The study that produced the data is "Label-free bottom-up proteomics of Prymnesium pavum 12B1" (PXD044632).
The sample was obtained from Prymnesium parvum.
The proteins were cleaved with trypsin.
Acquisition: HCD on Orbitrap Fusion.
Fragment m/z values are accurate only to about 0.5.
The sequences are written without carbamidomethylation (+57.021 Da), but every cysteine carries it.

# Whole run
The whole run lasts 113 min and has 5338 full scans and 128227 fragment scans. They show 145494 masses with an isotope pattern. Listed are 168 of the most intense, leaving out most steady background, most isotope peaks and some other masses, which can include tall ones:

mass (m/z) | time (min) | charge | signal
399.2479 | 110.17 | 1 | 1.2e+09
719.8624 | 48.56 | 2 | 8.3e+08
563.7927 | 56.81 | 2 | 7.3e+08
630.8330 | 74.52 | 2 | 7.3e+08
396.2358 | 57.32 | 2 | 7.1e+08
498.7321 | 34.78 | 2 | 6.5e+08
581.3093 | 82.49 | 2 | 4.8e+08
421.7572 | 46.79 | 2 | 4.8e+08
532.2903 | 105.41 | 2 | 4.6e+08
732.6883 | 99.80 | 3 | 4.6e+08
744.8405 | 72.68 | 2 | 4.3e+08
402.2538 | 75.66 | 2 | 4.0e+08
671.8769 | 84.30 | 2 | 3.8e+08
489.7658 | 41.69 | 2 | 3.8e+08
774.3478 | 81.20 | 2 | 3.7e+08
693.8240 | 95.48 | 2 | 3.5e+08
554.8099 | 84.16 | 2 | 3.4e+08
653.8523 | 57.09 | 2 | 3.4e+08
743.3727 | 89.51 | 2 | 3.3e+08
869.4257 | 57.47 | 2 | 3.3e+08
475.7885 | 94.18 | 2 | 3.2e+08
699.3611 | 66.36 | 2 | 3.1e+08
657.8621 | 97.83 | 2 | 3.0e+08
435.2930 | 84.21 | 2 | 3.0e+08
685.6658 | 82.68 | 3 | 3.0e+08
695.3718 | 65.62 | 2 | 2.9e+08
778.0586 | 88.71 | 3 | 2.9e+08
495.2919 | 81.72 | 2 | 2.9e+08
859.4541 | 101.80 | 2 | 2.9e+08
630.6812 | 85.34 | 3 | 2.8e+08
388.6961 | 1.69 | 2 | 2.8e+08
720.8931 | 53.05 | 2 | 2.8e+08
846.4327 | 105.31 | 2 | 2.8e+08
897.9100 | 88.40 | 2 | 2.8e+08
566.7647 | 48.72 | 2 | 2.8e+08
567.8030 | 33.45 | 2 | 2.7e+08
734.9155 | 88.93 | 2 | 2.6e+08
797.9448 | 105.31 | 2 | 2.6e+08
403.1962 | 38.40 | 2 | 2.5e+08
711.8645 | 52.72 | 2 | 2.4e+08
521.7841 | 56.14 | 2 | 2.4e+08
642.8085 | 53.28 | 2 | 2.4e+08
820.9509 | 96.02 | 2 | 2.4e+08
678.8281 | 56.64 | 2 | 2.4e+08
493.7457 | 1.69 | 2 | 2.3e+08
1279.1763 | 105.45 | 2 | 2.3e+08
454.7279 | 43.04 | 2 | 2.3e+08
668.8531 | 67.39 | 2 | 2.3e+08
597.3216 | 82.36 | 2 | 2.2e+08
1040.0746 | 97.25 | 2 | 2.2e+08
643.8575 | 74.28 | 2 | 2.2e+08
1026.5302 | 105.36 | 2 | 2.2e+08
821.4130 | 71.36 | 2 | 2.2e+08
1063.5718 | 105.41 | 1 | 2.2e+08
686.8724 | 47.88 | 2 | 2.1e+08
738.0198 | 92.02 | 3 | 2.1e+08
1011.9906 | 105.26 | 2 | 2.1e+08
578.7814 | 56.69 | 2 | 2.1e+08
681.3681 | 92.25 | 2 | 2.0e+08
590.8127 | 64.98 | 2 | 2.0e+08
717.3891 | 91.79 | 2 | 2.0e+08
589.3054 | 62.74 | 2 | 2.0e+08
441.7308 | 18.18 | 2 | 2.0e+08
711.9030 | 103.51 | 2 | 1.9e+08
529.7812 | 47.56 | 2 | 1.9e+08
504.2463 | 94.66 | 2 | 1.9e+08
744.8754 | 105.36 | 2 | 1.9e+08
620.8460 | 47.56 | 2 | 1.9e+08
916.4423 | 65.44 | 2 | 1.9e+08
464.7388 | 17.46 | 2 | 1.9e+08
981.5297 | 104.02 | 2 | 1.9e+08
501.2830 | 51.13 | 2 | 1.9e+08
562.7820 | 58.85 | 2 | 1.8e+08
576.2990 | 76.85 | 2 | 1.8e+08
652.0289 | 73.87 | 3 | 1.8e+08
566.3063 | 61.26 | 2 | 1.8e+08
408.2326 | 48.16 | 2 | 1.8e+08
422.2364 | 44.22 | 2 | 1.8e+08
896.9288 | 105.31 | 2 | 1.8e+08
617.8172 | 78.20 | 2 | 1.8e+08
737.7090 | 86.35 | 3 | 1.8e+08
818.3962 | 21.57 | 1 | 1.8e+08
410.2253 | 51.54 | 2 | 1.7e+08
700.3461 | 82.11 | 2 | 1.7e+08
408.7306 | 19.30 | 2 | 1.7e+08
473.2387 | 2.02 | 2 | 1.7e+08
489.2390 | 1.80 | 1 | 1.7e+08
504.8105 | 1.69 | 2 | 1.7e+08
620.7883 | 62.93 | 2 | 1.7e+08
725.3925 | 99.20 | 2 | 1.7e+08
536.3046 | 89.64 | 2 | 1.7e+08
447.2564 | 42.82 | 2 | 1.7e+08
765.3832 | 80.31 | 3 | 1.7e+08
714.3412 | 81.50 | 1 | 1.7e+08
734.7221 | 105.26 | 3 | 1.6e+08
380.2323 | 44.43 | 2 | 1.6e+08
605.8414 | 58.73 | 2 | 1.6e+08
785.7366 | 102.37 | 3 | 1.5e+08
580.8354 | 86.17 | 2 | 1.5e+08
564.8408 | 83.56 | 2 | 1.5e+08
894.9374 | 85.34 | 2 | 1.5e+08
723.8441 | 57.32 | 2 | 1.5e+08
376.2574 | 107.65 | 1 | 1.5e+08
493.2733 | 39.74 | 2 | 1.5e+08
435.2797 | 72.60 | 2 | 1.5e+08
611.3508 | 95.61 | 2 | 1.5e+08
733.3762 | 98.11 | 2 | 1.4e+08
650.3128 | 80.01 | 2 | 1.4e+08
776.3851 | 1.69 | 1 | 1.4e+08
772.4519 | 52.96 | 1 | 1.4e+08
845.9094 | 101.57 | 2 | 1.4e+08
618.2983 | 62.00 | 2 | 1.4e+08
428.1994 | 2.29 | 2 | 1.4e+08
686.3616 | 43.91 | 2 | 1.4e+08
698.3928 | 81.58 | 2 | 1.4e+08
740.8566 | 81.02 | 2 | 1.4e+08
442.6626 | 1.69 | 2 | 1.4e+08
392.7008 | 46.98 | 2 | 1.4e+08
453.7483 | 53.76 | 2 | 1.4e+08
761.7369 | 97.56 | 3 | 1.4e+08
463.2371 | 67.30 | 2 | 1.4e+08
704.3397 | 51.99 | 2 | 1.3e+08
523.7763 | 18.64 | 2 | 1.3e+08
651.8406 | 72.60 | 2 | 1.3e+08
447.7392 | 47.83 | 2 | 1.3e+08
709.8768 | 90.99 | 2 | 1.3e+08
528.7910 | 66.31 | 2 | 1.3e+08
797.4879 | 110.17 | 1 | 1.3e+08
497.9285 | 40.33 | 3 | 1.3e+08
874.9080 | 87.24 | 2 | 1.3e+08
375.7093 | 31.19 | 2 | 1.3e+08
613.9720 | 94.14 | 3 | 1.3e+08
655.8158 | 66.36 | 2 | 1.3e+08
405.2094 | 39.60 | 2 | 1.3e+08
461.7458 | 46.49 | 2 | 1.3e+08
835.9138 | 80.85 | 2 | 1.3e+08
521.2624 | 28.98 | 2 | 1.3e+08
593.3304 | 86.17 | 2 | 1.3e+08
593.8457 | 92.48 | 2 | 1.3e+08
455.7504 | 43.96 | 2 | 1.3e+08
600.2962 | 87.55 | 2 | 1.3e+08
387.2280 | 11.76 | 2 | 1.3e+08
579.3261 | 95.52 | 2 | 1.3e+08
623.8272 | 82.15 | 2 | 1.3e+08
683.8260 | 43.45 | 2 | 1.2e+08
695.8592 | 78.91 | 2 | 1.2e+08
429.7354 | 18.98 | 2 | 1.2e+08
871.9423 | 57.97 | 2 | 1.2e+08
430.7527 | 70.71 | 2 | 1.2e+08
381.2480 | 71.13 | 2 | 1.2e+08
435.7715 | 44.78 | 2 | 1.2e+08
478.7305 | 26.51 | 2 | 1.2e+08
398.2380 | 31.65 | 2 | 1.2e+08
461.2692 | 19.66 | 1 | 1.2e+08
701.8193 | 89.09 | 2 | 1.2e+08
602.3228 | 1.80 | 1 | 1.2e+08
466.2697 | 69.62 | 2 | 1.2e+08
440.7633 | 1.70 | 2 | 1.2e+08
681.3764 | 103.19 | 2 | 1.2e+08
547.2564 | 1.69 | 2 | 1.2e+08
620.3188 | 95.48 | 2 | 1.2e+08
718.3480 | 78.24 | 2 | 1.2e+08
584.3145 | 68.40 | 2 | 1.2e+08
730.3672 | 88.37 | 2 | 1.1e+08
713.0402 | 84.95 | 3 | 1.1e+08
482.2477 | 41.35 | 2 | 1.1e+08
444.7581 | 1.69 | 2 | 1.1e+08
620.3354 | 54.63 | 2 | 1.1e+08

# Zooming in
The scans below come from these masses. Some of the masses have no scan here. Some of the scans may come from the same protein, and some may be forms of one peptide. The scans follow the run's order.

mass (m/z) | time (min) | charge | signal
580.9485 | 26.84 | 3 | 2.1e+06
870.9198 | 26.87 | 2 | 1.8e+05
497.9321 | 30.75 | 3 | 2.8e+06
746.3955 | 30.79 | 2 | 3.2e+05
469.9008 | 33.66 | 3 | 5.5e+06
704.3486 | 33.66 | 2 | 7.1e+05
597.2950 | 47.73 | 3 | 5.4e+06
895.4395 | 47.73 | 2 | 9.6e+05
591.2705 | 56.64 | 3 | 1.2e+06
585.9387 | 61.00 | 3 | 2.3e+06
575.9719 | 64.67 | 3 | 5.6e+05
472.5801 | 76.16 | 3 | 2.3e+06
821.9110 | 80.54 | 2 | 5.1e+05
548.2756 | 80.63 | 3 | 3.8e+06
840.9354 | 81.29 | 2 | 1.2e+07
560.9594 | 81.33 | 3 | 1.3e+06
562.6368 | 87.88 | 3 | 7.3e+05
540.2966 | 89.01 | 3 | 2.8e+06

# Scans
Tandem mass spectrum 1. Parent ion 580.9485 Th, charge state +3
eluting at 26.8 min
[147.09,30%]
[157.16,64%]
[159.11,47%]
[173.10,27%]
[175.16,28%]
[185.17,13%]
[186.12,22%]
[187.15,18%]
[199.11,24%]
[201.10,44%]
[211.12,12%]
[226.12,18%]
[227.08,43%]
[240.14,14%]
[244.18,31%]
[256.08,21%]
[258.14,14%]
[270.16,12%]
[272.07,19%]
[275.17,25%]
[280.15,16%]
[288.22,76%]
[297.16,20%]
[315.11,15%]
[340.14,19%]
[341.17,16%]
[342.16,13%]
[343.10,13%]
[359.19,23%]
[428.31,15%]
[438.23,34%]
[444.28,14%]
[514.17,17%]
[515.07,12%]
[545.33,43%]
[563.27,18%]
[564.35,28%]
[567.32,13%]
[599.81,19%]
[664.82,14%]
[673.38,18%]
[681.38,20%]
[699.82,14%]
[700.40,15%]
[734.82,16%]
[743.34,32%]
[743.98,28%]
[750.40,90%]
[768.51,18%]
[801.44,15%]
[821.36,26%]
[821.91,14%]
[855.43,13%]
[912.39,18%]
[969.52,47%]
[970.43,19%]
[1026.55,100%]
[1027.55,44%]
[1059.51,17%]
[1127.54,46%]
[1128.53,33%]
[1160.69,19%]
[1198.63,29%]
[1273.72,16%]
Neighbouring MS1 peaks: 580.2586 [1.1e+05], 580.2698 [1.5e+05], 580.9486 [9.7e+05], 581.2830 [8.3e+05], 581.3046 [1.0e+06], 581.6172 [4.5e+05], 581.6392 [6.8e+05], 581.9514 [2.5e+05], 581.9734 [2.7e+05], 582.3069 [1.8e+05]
Peak annotations: 147.09 y1, 275.17 y2, 438.23 y3, 567.32 y4, 681.38 y5, 768.51 y6, 855.43 y7, 428.31 y7^2, 912.39 y8, 969.52 y9, 1026.55 y10, 514.17 y10^2, 1127.54 y11, 564.35 y11^2, 1198.63 y12, 599.81 y12^2, 699.82 y14^2, 743.34 y15^2, 821.36 y17^2, 157.16 b2, 256.08 b3, 750.40 y6-18, 343.10 b4 or y10^3, 970.43 y9+i, 1027.55 y10+i, 1128.53 y11+i
Candidate: VGVSAEATGGGSSNEYKK
ID confidence: almost certain

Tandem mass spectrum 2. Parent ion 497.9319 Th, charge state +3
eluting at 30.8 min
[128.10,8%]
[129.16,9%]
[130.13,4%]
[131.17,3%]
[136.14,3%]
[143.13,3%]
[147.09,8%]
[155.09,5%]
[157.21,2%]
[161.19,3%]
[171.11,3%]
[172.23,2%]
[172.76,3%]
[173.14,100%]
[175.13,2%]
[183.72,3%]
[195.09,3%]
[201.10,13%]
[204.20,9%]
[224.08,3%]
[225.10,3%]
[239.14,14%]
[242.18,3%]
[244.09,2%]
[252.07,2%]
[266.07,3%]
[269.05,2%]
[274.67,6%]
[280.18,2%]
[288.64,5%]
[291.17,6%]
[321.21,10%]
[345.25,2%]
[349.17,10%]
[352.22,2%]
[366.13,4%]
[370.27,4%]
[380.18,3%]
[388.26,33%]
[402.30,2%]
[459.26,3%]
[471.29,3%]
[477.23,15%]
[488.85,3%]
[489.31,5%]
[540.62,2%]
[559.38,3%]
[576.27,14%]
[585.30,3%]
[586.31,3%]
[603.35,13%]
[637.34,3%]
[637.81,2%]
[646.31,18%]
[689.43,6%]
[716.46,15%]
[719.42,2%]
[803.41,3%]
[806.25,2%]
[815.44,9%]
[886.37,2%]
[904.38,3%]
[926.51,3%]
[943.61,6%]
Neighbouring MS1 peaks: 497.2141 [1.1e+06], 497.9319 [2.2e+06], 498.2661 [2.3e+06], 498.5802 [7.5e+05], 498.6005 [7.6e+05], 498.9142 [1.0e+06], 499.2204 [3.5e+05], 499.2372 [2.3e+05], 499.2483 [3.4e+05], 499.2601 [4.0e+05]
Peak annotations: 147.09 y1, 204.20 y2, 291.17 y3, 388.26 y4, 489.31 y5, 603.35 y6, 716.46 y7, 815.44 y8, 943.61 y9, 646.31 y13^2, 201.10 b2, 129.16 y1-18, 370.27 y4-18, 471.29 y5-18, 585.30 y6-18, 280.18 b3-18, 173.14 a2
Candidate: TVPGGHQVINTPSGK
ID confidence: almost certain

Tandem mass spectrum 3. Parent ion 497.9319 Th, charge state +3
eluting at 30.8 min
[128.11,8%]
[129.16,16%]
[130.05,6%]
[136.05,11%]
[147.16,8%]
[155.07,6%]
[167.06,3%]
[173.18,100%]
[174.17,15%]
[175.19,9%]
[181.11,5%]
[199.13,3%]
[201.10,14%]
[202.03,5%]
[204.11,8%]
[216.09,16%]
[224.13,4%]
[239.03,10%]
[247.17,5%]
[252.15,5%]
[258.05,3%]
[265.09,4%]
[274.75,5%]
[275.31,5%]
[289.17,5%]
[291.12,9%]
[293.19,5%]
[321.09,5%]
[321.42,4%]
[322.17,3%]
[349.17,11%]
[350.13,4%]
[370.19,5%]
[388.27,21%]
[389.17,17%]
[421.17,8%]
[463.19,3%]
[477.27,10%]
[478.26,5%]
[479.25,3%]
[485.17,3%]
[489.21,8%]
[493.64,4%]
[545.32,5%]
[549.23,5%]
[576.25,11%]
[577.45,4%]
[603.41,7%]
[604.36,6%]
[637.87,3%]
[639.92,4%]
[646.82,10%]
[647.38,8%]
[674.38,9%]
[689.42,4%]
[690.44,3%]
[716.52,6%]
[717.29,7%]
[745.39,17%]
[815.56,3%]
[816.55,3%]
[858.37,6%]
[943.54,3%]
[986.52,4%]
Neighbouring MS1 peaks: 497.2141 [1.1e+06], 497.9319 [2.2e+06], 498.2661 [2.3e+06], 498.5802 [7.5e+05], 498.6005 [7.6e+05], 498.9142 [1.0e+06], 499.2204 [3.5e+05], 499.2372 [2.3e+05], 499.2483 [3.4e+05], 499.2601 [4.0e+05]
The same precursor as scan 2 and at about the same time. Shared peaks include that scan's y2, y3, y4, y5, y6, y7, y8 and y9.
Peak annotations: 147.16 y1, 204.11 y2, 291.12 y3, 388.27 y4, 489.21 y5, 603.41 y6, 716.52 y7, 815.56 y8, 943.54 y9, 646.82 y13^2, 201.10 b2, 549.23 b6, 129.16 y1-18, 370.19 y4-18, 986.52 b10-17, 173.18 a2
Candidate: TVPGGHQVINTPSGK
ID confidence: almost certain

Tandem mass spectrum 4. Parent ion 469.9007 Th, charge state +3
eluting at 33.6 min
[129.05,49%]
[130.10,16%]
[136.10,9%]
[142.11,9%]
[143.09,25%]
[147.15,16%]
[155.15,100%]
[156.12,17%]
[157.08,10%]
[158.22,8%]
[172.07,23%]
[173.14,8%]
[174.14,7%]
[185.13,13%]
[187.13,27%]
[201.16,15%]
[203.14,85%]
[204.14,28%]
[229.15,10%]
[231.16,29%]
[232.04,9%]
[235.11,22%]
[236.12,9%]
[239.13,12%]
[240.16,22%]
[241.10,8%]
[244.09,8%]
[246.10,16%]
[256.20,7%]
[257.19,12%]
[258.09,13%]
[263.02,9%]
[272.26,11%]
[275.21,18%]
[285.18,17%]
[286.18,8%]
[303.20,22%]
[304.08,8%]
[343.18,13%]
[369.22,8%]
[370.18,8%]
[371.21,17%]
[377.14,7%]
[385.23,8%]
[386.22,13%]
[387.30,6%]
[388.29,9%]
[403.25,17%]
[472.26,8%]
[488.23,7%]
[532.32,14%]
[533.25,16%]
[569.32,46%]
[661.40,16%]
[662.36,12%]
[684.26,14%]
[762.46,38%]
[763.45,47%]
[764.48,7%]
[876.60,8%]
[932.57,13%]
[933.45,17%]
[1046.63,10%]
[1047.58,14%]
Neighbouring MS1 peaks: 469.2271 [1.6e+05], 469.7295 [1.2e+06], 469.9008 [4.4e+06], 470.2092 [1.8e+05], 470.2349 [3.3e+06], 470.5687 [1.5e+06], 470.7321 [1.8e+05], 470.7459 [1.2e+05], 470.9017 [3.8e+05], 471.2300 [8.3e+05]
Peak annotations: 147.15 y1, 275.21 y2, 403.25 y3, 532.32 y4, 661.40 y5, 762.46 y6, 932.57 y8, 1046.63 y9, 231.16 b2, 533.25 b5, 876.60 b8, 129.05 y1-18, 257.19 y2-18, 385.23 y3-18, 203.14 a2
Candidate: VMMNGITEEQKK
ID confidence: almost certain

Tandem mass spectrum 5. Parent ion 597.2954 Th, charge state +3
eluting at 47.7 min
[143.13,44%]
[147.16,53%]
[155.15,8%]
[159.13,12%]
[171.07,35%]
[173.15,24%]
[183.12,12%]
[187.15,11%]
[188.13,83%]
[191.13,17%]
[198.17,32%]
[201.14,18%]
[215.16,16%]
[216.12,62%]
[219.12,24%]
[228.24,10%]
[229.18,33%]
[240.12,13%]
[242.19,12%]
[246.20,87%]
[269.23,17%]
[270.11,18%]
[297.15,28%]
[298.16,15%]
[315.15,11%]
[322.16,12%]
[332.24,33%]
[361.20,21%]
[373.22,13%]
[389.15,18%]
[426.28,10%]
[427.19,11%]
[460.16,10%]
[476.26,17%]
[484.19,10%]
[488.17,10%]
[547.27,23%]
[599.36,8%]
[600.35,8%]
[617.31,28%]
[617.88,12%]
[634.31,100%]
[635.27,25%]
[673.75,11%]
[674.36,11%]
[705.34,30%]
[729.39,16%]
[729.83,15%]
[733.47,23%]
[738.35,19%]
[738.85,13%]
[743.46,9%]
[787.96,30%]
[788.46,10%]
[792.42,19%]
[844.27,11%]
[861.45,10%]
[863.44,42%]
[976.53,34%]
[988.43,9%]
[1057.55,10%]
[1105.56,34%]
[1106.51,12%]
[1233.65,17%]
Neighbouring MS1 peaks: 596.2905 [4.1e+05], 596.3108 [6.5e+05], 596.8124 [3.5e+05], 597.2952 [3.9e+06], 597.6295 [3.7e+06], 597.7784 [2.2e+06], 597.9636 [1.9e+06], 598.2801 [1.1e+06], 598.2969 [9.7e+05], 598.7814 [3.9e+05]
Peak annotations: 147.16 y1, 246.20 y2, 361.20 y3, 476.26 y4, 547.27 y5, 634.31 y6, 733.47 y7, 861.45 y8, 976.53 y9, 1105.56 y10, 1233.65 y11, 673.75 y12^2, 738.35 y13^2, 787.96 y14^2, 216.12 b2, 315.15 b3, 1057.55 b9, 228.24 y2-18, 229.18 y2-17, 729.39 y13-18^2, 198.17 b2-18, 297.15 b3-18, 426.28 b4-18, 427.19 b4-17, 188.13 a2, 617.31 y11^2 or y6-17, 635.27 y6+i, 1106.51 y10+i
Candidate: NTVEIKEDQVSADDVK
ID confidence: almost certain

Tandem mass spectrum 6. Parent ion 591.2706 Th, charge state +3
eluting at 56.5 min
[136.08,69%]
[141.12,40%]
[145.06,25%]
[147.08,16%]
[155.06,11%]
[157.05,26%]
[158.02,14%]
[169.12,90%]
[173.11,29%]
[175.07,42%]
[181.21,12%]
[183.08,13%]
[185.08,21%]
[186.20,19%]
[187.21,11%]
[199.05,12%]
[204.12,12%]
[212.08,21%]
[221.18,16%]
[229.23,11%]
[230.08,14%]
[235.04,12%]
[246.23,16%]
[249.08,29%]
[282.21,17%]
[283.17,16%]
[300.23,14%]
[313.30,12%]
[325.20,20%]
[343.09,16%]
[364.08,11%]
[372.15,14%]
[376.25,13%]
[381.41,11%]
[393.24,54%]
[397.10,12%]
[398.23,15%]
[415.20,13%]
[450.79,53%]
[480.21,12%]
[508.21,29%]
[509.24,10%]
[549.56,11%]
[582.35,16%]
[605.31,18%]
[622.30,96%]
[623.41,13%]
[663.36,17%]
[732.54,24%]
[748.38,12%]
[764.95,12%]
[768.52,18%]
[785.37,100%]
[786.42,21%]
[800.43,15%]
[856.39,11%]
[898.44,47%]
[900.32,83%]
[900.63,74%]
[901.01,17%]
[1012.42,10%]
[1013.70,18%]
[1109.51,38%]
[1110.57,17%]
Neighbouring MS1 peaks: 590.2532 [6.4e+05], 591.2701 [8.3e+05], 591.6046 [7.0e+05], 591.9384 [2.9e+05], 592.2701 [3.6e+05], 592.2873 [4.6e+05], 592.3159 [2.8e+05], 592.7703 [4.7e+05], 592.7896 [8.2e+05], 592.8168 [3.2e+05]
Peak annotations: 175.07 y1, 246.23 y2, 393.24 y3, 508.21 y4, 622.30 y5, 785.37 y6, 898.44 y7, 1012.42 y8, 1109.51 y9, 249.08 b2, 364.08 b3, 663.36 b6, 605.31 y5-17, 856.39 b8-18, 221.18 a2, 136.08 imm. Y, 509.24 y4+i, 623.41 y5+i, 786.42 y6+i, 1110.57 y9+i
Candidate: M(ox)TDGKNPNLYNDFAR
ID confidence: almost certain

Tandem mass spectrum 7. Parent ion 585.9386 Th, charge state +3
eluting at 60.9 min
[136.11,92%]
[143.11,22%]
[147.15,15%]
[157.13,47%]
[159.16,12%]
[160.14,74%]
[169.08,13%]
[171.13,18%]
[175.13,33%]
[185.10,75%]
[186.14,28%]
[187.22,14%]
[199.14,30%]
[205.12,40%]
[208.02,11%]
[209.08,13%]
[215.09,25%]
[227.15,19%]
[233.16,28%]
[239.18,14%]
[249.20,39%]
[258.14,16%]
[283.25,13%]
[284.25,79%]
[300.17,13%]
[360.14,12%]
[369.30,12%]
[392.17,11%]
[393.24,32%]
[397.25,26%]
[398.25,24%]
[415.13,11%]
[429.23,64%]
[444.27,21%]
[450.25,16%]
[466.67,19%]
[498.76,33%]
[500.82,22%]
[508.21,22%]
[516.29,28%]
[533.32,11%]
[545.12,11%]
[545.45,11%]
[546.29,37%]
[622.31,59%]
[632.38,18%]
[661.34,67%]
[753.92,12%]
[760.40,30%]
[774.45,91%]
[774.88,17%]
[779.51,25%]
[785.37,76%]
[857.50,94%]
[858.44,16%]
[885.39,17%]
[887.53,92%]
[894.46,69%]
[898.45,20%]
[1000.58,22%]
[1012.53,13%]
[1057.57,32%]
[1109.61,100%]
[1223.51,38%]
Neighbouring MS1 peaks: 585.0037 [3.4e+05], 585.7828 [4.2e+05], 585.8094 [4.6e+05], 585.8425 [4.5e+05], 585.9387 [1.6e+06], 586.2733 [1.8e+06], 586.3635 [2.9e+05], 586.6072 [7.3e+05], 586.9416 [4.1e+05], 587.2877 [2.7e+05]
Relative to scan 6, the neutral mass is about 16.00 Da lighter. Recurring here: scan 6's y1, y3, y4, y5, y6, y7, y8 and y9. Moved by the same mass: scan 6's b2 to 233.16.
Peak annotations: 175.13 y1, 393.24 y3, 508.21 y4, 622.31 y5, 785.37 y6, 898.45 y7, 1012.53 y8, 1109.61 y9, 1223.51 y10, 233.16 b2, 533.32 b5, 157.13 y1-18, 215.09 b2-18, 516.29 b5-17, 205.12 a2, 136.11 imm. Y
Candidate: MTDGKNPNLYNDFAR
ID confidence: almost certain

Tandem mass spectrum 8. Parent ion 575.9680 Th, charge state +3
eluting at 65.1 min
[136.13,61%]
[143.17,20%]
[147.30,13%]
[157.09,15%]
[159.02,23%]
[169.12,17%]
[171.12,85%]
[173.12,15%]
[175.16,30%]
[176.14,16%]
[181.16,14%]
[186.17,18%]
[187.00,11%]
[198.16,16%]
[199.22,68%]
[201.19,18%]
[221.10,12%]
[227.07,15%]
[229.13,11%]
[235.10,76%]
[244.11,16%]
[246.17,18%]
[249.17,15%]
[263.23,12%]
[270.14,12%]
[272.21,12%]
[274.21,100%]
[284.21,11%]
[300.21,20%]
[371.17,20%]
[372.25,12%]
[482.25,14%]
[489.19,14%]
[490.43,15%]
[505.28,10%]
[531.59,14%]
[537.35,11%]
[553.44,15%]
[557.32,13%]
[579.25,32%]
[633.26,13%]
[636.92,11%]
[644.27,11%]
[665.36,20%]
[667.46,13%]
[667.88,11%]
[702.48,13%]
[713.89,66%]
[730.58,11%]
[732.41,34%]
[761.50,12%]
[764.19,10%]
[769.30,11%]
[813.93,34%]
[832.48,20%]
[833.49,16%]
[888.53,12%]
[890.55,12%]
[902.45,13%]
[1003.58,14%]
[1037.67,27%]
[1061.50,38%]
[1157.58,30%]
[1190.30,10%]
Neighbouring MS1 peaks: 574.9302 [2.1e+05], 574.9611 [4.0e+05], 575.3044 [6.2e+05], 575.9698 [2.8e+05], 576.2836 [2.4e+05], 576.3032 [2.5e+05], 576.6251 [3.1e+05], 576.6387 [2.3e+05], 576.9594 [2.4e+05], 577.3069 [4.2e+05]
Peak annotations: 175.16 y1, 633.26 y5, 761.50 y6, 1157.58 y10, 579.25 y10^2, 636.92 y11^2, 665.36 y12^2, 713.89 y13^2, 813.93 y15^2, 199.22 b2, 300.21 b3, 157.09 y1-18, 270.14 y2-18, 371.17 y3-18, 181.16 b2-18, 171.12 a2, 272.21 a3
Candidate: VVTPGDPDALKDETLR
ID confidence: almost certain

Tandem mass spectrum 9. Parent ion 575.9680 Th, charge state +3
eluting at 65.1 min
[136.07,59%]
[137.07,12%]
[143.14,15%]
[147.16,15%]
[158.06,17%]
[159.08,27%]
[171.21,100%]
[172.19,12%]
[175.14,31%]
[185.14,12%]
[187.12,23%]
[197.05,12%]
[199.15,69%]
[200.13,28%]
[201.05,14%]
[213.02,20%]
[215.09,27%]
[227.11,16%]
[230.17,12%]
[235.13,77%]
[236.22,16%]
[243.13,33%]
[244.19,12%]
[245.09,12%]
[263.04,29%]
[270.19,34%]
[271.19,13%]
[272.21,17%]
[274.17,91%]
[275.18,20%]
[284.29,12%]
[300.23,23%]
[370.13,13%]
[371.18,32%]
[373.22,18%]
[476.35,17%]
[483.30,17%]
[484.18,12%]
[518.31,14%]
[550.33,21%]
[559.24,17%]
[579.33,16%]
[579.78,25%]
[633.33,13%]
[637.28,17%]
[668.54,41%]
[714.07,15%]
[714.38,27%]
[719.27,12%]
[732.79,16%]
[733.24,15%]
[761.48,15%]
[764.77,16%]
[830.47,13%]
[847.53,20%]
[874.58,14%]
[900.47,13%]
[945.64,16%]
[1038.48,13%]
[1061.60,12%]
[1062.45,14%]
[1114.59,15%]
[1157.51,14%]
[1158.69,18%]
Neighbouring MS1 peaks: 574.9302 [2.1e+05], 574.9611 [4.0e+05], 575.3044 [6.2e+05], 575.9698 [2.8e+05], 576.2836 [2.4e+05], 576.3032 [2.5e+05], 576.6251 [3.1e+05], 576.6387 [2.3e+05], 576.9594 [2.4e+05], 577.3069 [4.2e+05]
Same precursor as scan 8 and at about the same time. Shared peaks include scan 8's b2, b3, y1, y5, y6, y10, y11^2 and y13^2.
Peak annotations: 175.14 y1, 518.31 y4, 633.33 y5, 761.48 y6, 874.58 y7, 945.64 y8, 1157.51 y10, 579.78 y10^2, 637.28 y11^2, 714.07 y13^2, 764.77 y14^2, 199.15 b2, 300.23 b3, 483.30 b10^2, 158.06 y1-17, 270.19 y2-18, 171.21 a2, 272.21 a3
Candidate: VVTPGDPDALKDETLR
ID confidence: almost certain

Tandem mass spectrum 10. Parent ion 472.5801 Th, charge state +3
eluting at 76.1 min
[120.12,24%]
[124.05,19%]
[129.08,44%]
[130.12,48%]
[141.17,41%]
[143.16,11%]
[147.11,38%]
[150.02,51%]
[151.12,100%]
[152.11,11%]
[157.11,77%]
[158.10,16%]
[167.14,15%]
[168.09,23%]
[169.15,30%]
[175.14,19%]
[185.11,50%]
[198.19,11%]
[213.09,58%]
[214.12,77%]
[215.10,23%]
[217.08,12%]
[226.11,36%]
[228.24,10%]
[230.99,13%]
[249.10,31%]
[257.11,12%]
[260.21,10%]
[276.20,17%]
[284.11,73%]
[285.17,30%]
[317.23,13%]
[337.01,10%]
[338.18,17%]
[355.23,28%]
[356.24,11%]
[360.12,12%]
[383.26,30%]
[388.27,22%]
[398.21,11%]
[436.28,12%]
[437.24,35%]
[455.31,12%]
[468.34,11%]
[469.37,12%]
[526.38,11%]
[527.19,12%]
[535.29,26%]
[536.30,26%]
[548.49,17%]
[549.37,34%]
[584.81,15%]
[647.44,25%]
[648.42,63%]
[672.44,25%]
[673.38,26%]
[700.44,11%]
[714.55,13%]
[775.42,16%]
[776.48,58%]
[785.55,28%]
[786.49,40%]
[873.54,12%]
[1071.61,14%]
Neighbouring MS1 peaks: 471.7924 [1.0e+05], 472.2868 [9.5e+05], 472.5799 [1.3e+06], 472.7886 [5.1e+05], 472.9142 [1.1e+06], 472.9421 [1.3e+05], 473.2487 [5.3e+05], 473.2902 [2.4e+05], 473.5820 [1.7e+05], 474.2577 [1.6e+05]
Peak annotations: 147.11 y1, 260.21 y2, 317.23 y3, 388.27 y4, 535.29 y5, 672.44 y6, 337.01 y6^2, 785.55 y7, 584.81 y11^2, 249.10 b2, 129.08 y1-18, 120.12 imm. F
Candidate: TM(ox)PDAVIHFAGLK
ID confidence: almost certain

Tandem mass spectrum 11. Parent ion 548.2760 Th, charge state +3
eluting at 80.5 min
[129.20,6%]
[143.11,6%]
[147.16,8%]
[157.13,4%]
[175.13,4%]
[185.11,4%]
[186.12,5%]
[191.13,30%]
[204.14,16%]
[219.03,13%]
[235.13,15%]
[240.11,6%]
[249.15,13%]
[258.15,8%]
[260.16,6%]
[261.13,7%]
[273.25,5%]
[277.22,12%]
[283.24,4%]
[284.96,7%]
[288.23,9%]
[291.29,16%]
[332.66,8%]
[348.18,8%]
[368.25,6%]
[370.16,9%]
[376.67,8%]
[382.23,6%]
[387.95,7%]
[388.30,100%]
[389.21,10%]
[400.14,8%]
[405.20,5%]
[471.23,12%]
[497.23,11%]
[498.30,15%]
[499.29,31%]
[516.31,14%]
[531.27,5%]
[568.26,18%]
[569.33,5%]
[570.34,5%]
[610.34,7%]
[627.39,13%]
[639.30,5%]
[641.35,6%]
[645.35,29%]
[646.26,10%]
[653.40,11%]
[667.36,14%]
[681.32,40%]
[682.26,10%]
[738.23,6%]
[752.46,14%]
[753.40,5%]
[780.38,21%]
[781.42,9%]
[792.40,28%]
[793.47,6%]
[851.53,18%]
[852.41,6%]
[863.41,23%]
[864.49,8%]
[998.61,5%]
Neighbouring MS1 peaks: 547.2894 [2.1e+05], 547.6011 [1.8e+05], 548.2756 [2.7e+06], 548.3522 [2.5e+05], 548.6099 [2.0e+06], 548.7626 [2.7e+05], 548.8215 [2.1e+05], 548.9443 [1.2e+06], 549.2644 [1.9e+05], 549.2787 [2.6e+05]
Peak annotations: 147.16 y1, 204.14 y2, 291.29 y3, 388.30 y4, 516.31 y5, 645.35 y6, 792.40 y7, 863.41 y8, 348.18 b3, 610.34 b5, 681.32 b6, 780.38 b7, 851.53 b8, 998.61 b9, 129.20 y1-18, 186.12 y2-18, 273.25 y3-18, 370.16 y4-18, 498.30 y5-18, 627.39 y6-18, 639.30 y12-18^2, 653.40 a6, 499.29 y5-17 or b9^2, 389.21 y4+i, 646.26 y6+i, 682.26 b6+i, 781.42 b7+i, 793.47 y7+i, 852.41 b8+i, 864.49 y8+i
Candidate: LPHFDAVAFEQPSGK
ID confidence: almost certain

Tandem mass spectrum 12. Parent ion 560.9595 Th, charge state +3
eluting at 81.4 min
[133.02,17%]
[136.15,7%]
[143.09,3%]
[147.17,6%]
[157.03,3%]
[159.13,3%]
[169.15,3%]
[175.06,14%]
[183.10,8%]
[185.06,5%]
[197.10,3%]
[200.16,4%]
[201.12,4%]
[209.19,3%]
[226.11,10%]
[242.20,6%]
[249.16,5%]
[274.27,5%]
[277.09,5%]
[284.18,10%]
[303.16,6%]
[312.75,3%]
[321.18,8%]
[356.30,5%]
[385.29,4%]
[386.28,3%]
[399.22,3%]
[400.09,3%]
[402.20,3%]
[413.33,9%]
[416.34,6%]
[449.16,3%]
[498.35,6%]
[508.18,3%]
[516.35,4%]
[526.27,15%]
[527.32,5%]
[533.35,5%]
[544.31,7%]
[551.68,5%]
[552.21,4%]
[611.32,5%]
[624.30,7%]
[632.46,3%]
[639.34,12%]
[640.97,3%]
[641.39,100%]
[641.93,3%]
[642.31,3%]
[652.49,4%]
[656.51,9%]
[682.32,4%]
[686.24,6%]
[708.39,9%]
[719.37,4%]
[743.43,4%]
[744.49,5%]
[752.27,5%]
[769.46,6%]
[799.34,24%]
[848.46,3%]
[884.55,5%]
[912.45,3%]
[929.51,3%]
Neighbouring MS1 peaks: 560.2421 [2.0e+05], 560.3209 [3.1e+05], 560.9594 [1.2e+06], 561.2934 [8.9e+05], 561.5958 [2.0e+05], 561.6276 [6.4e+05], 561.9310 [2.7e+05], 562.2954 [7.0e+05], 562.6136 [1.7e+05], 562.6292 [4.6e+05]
Peak annotations: 175.06 y1, 303.16 y2, 416.34 y3, 544.31 y4, 641.39 y5, 321.18 y5^2, 769.46 y6, 526.27 b5, 639.34 b6, 799.34 b7, 912.45 b8, 399.22 y3-17, 183.10 a2
Candidate: LPGEELCLQPQIQR
ID confidence: almost certain

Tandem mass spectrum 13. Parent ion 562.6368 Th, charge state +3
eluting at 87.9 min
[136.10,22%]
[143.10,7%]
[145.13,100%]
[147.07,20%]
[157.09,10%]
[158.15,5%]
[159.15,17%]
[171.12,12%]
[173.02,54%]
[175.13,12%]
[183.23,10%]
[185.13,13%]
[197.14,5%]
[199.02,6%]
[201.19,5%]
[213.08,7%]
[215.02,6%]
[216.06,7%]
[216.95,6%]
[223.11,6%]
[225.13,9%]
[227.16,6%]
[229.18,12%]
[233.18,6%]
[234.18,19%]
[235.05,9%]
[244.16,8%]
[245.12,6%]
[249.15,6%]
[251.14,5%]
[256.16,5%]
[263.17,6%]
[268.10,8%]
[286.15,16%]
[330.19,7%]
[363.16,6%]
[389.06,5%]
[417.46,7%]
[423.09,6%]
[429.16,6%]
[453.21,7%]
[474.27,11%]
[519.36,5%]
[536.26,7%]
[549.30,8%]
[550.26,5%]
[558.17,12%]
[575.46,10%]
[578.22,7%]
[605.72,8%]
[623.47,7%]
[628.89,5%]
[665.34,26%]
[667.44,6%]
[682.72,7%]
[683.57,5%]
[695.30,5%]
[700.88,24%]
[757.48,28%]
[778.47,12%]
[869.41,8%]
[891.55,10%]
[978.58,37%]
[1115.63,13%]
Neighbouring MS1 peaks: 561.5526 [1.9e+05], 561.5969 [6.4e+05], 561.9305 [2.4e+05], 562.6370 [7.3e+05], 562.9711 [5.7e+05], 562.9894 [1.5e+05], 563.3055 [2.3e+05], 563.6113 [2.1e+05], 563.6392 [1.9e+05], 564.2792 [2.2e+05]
Peak annotations: 147.07 y1, 234.18 y2, 363.16 y3, 578.22 y5, 665.34 y6, 778.47 y7, 891.55 y8, 978.58 y9, 1115.63 y10, 558.17 y10^2, 700.88 y13^2, 757.48 y14^2, 173.02 b2, 286.15 b3, 474.27 y4-17, 549.30 y10-18^2, 268.10 b3-18, 145.13 a2
Candidate: TALATLHSLLSSQESK
ID confidence: almost certain

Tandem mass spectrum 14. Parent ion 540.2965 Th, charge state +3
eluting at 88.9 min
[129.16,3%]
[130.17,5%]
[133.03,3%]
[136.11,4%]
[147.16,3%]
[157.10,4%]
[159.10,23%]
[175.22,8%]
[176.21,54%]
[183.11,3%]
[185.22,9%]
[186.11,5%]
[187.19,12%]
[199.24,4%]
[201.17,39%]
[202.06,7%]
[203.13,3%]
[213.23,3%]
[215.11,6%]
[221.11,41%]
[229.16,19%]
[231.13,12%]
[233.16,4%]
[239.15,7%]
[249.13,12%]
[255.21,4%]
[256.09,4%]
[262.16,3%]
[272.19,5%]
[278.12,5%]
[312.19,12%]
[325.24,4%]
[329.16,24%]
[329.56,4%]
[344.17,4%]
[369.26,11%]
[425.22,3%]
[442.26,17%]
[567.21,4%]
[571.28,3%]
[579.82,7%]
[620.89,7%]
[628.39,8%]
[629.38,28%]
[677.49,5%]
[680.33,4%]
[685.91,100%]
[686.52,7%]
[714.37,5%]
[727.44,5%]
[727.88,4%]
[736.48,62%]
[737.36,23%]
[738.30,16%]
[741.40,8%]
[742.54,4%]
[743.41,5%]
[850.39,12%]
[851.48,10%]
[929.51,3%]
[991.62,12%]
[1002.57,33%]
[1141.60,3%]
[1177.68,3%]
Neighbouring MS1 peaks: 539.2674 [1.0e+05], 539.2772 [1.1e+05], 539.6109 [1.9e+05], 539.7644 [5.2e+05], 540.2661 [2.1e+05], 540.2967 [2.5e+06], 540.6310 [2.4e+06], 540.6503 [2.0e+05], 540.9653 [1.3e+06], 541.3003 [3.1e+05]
Peak annotations: 175.22 y1, 272.19 y2, 329.16 y3, 442.26 y4, 628.39 y5, 1002.57 y8, 579.82 y9^2, 629.38 y10^2, 685.91 y11^2, 736.48 y12^2, 249.13 b2, 991.62 b8, 1177.68 b9, 157.10 y1-18, 255.21 y2-17, 312.19 y3-17, 1141.60 y9-17, 727.44 y12-18^2, 231.13 b2-18, 344.17 b3-18, 221.11 a2, 136.11 imm. Y, 159.10 imm. W
Candidate: FTIVRPYNWIGPR
ID confidence: almost certain

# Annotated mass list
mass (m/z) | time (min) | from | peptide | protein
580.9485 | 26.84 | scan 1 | VGVSAEATGGGSSNEYKK | cGMP-dependent protein kinase (A0AB34K408)
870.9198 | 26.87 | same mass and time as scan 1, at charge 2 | VGVSAEATGGGSSNEYKK | cGMP-dependent protein kinase (A0AB34K408)
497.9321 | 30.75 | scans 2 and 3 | TVPGGHQVINTPSGK | Glucosylceramidase (A0AB34J2U4)
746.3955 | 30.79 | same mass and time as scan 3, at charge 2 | TVPGGHQVINTPSGK | Glucosylceramidase (A0AB34J2U4)
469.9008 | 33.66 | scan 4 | VMMNGITEEQKK | Small ribosomal subunit protein uS2 (A0AB34IFM7)
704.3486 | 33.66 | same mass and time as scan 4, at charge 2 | VMMNGITEEQKK | Small ribosomal subunit protein uS2 (A0AB34IFM7)
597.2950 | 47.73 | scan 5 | NTVEIKEDQVSADDVK | Glucosylceramidase (A0AB34J2U4)
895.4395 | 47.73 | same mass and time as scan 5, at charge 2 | NTVEIKEDQVSADDVK | Glucosylceramidase (A0AB34J2U4)
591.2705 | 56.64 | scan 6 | M(ox)TDGKNPNLYNDFAR | Acyl-[acyl-carrier-protein] desaturase (A0AB34JQP6)
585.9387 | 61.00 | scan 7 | MTDGKNPNLYNDFAR | Acyl-[acyl-carrier-protein] desaturase (A0AB34JQP6)
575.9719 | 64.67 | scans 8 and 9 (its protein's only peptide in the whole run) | VVTPGDPDALKDETLR | Phosphoglycerate mutase (2,3-diphosphoglycerate-dependent) (A0AB34JMY1) (rests on one peptide)
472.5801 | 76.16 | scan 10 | TM(ox)PDAVIHFAGLK | UDP-glucose 4-epimerase (A0AB34IWI2)
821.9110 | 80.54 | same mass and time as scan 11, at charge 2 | LPHFDAVAFEQPSGK | Glucosylceramidase (A0AB34J2U4)
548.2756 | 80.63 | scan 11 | LPHFDAVAFEQPSGK | Glucosylceramidase (A0AB34J2U4)
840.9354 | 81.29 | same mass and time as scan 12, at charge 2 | LPGEELCLQPQIQR | Glucosylceramidase (A0AB34J2U4)
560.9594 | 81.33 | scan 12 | LPGEELCLQPQIQR | Glucosylceramidase (A0AB34J2U4)
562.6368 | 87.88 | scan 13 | TALATLHSLLSSQESK | U-box domain-containing protein (A0AB34K1B0)
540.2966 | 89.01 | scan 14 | FTIVRPYNWIGPR | NAD-dependent epimerase/dehydratase domain-containing protein (A0AB34J9V3)

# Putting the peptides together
- Scans 2, 3, 5, 11 and 12: 4 peptides of Glucosylceramidase (AB1Y20_005708, A0AB34J2U4). These scans cover residues 431-446, 520-534 and 590-618 of its 753 residues.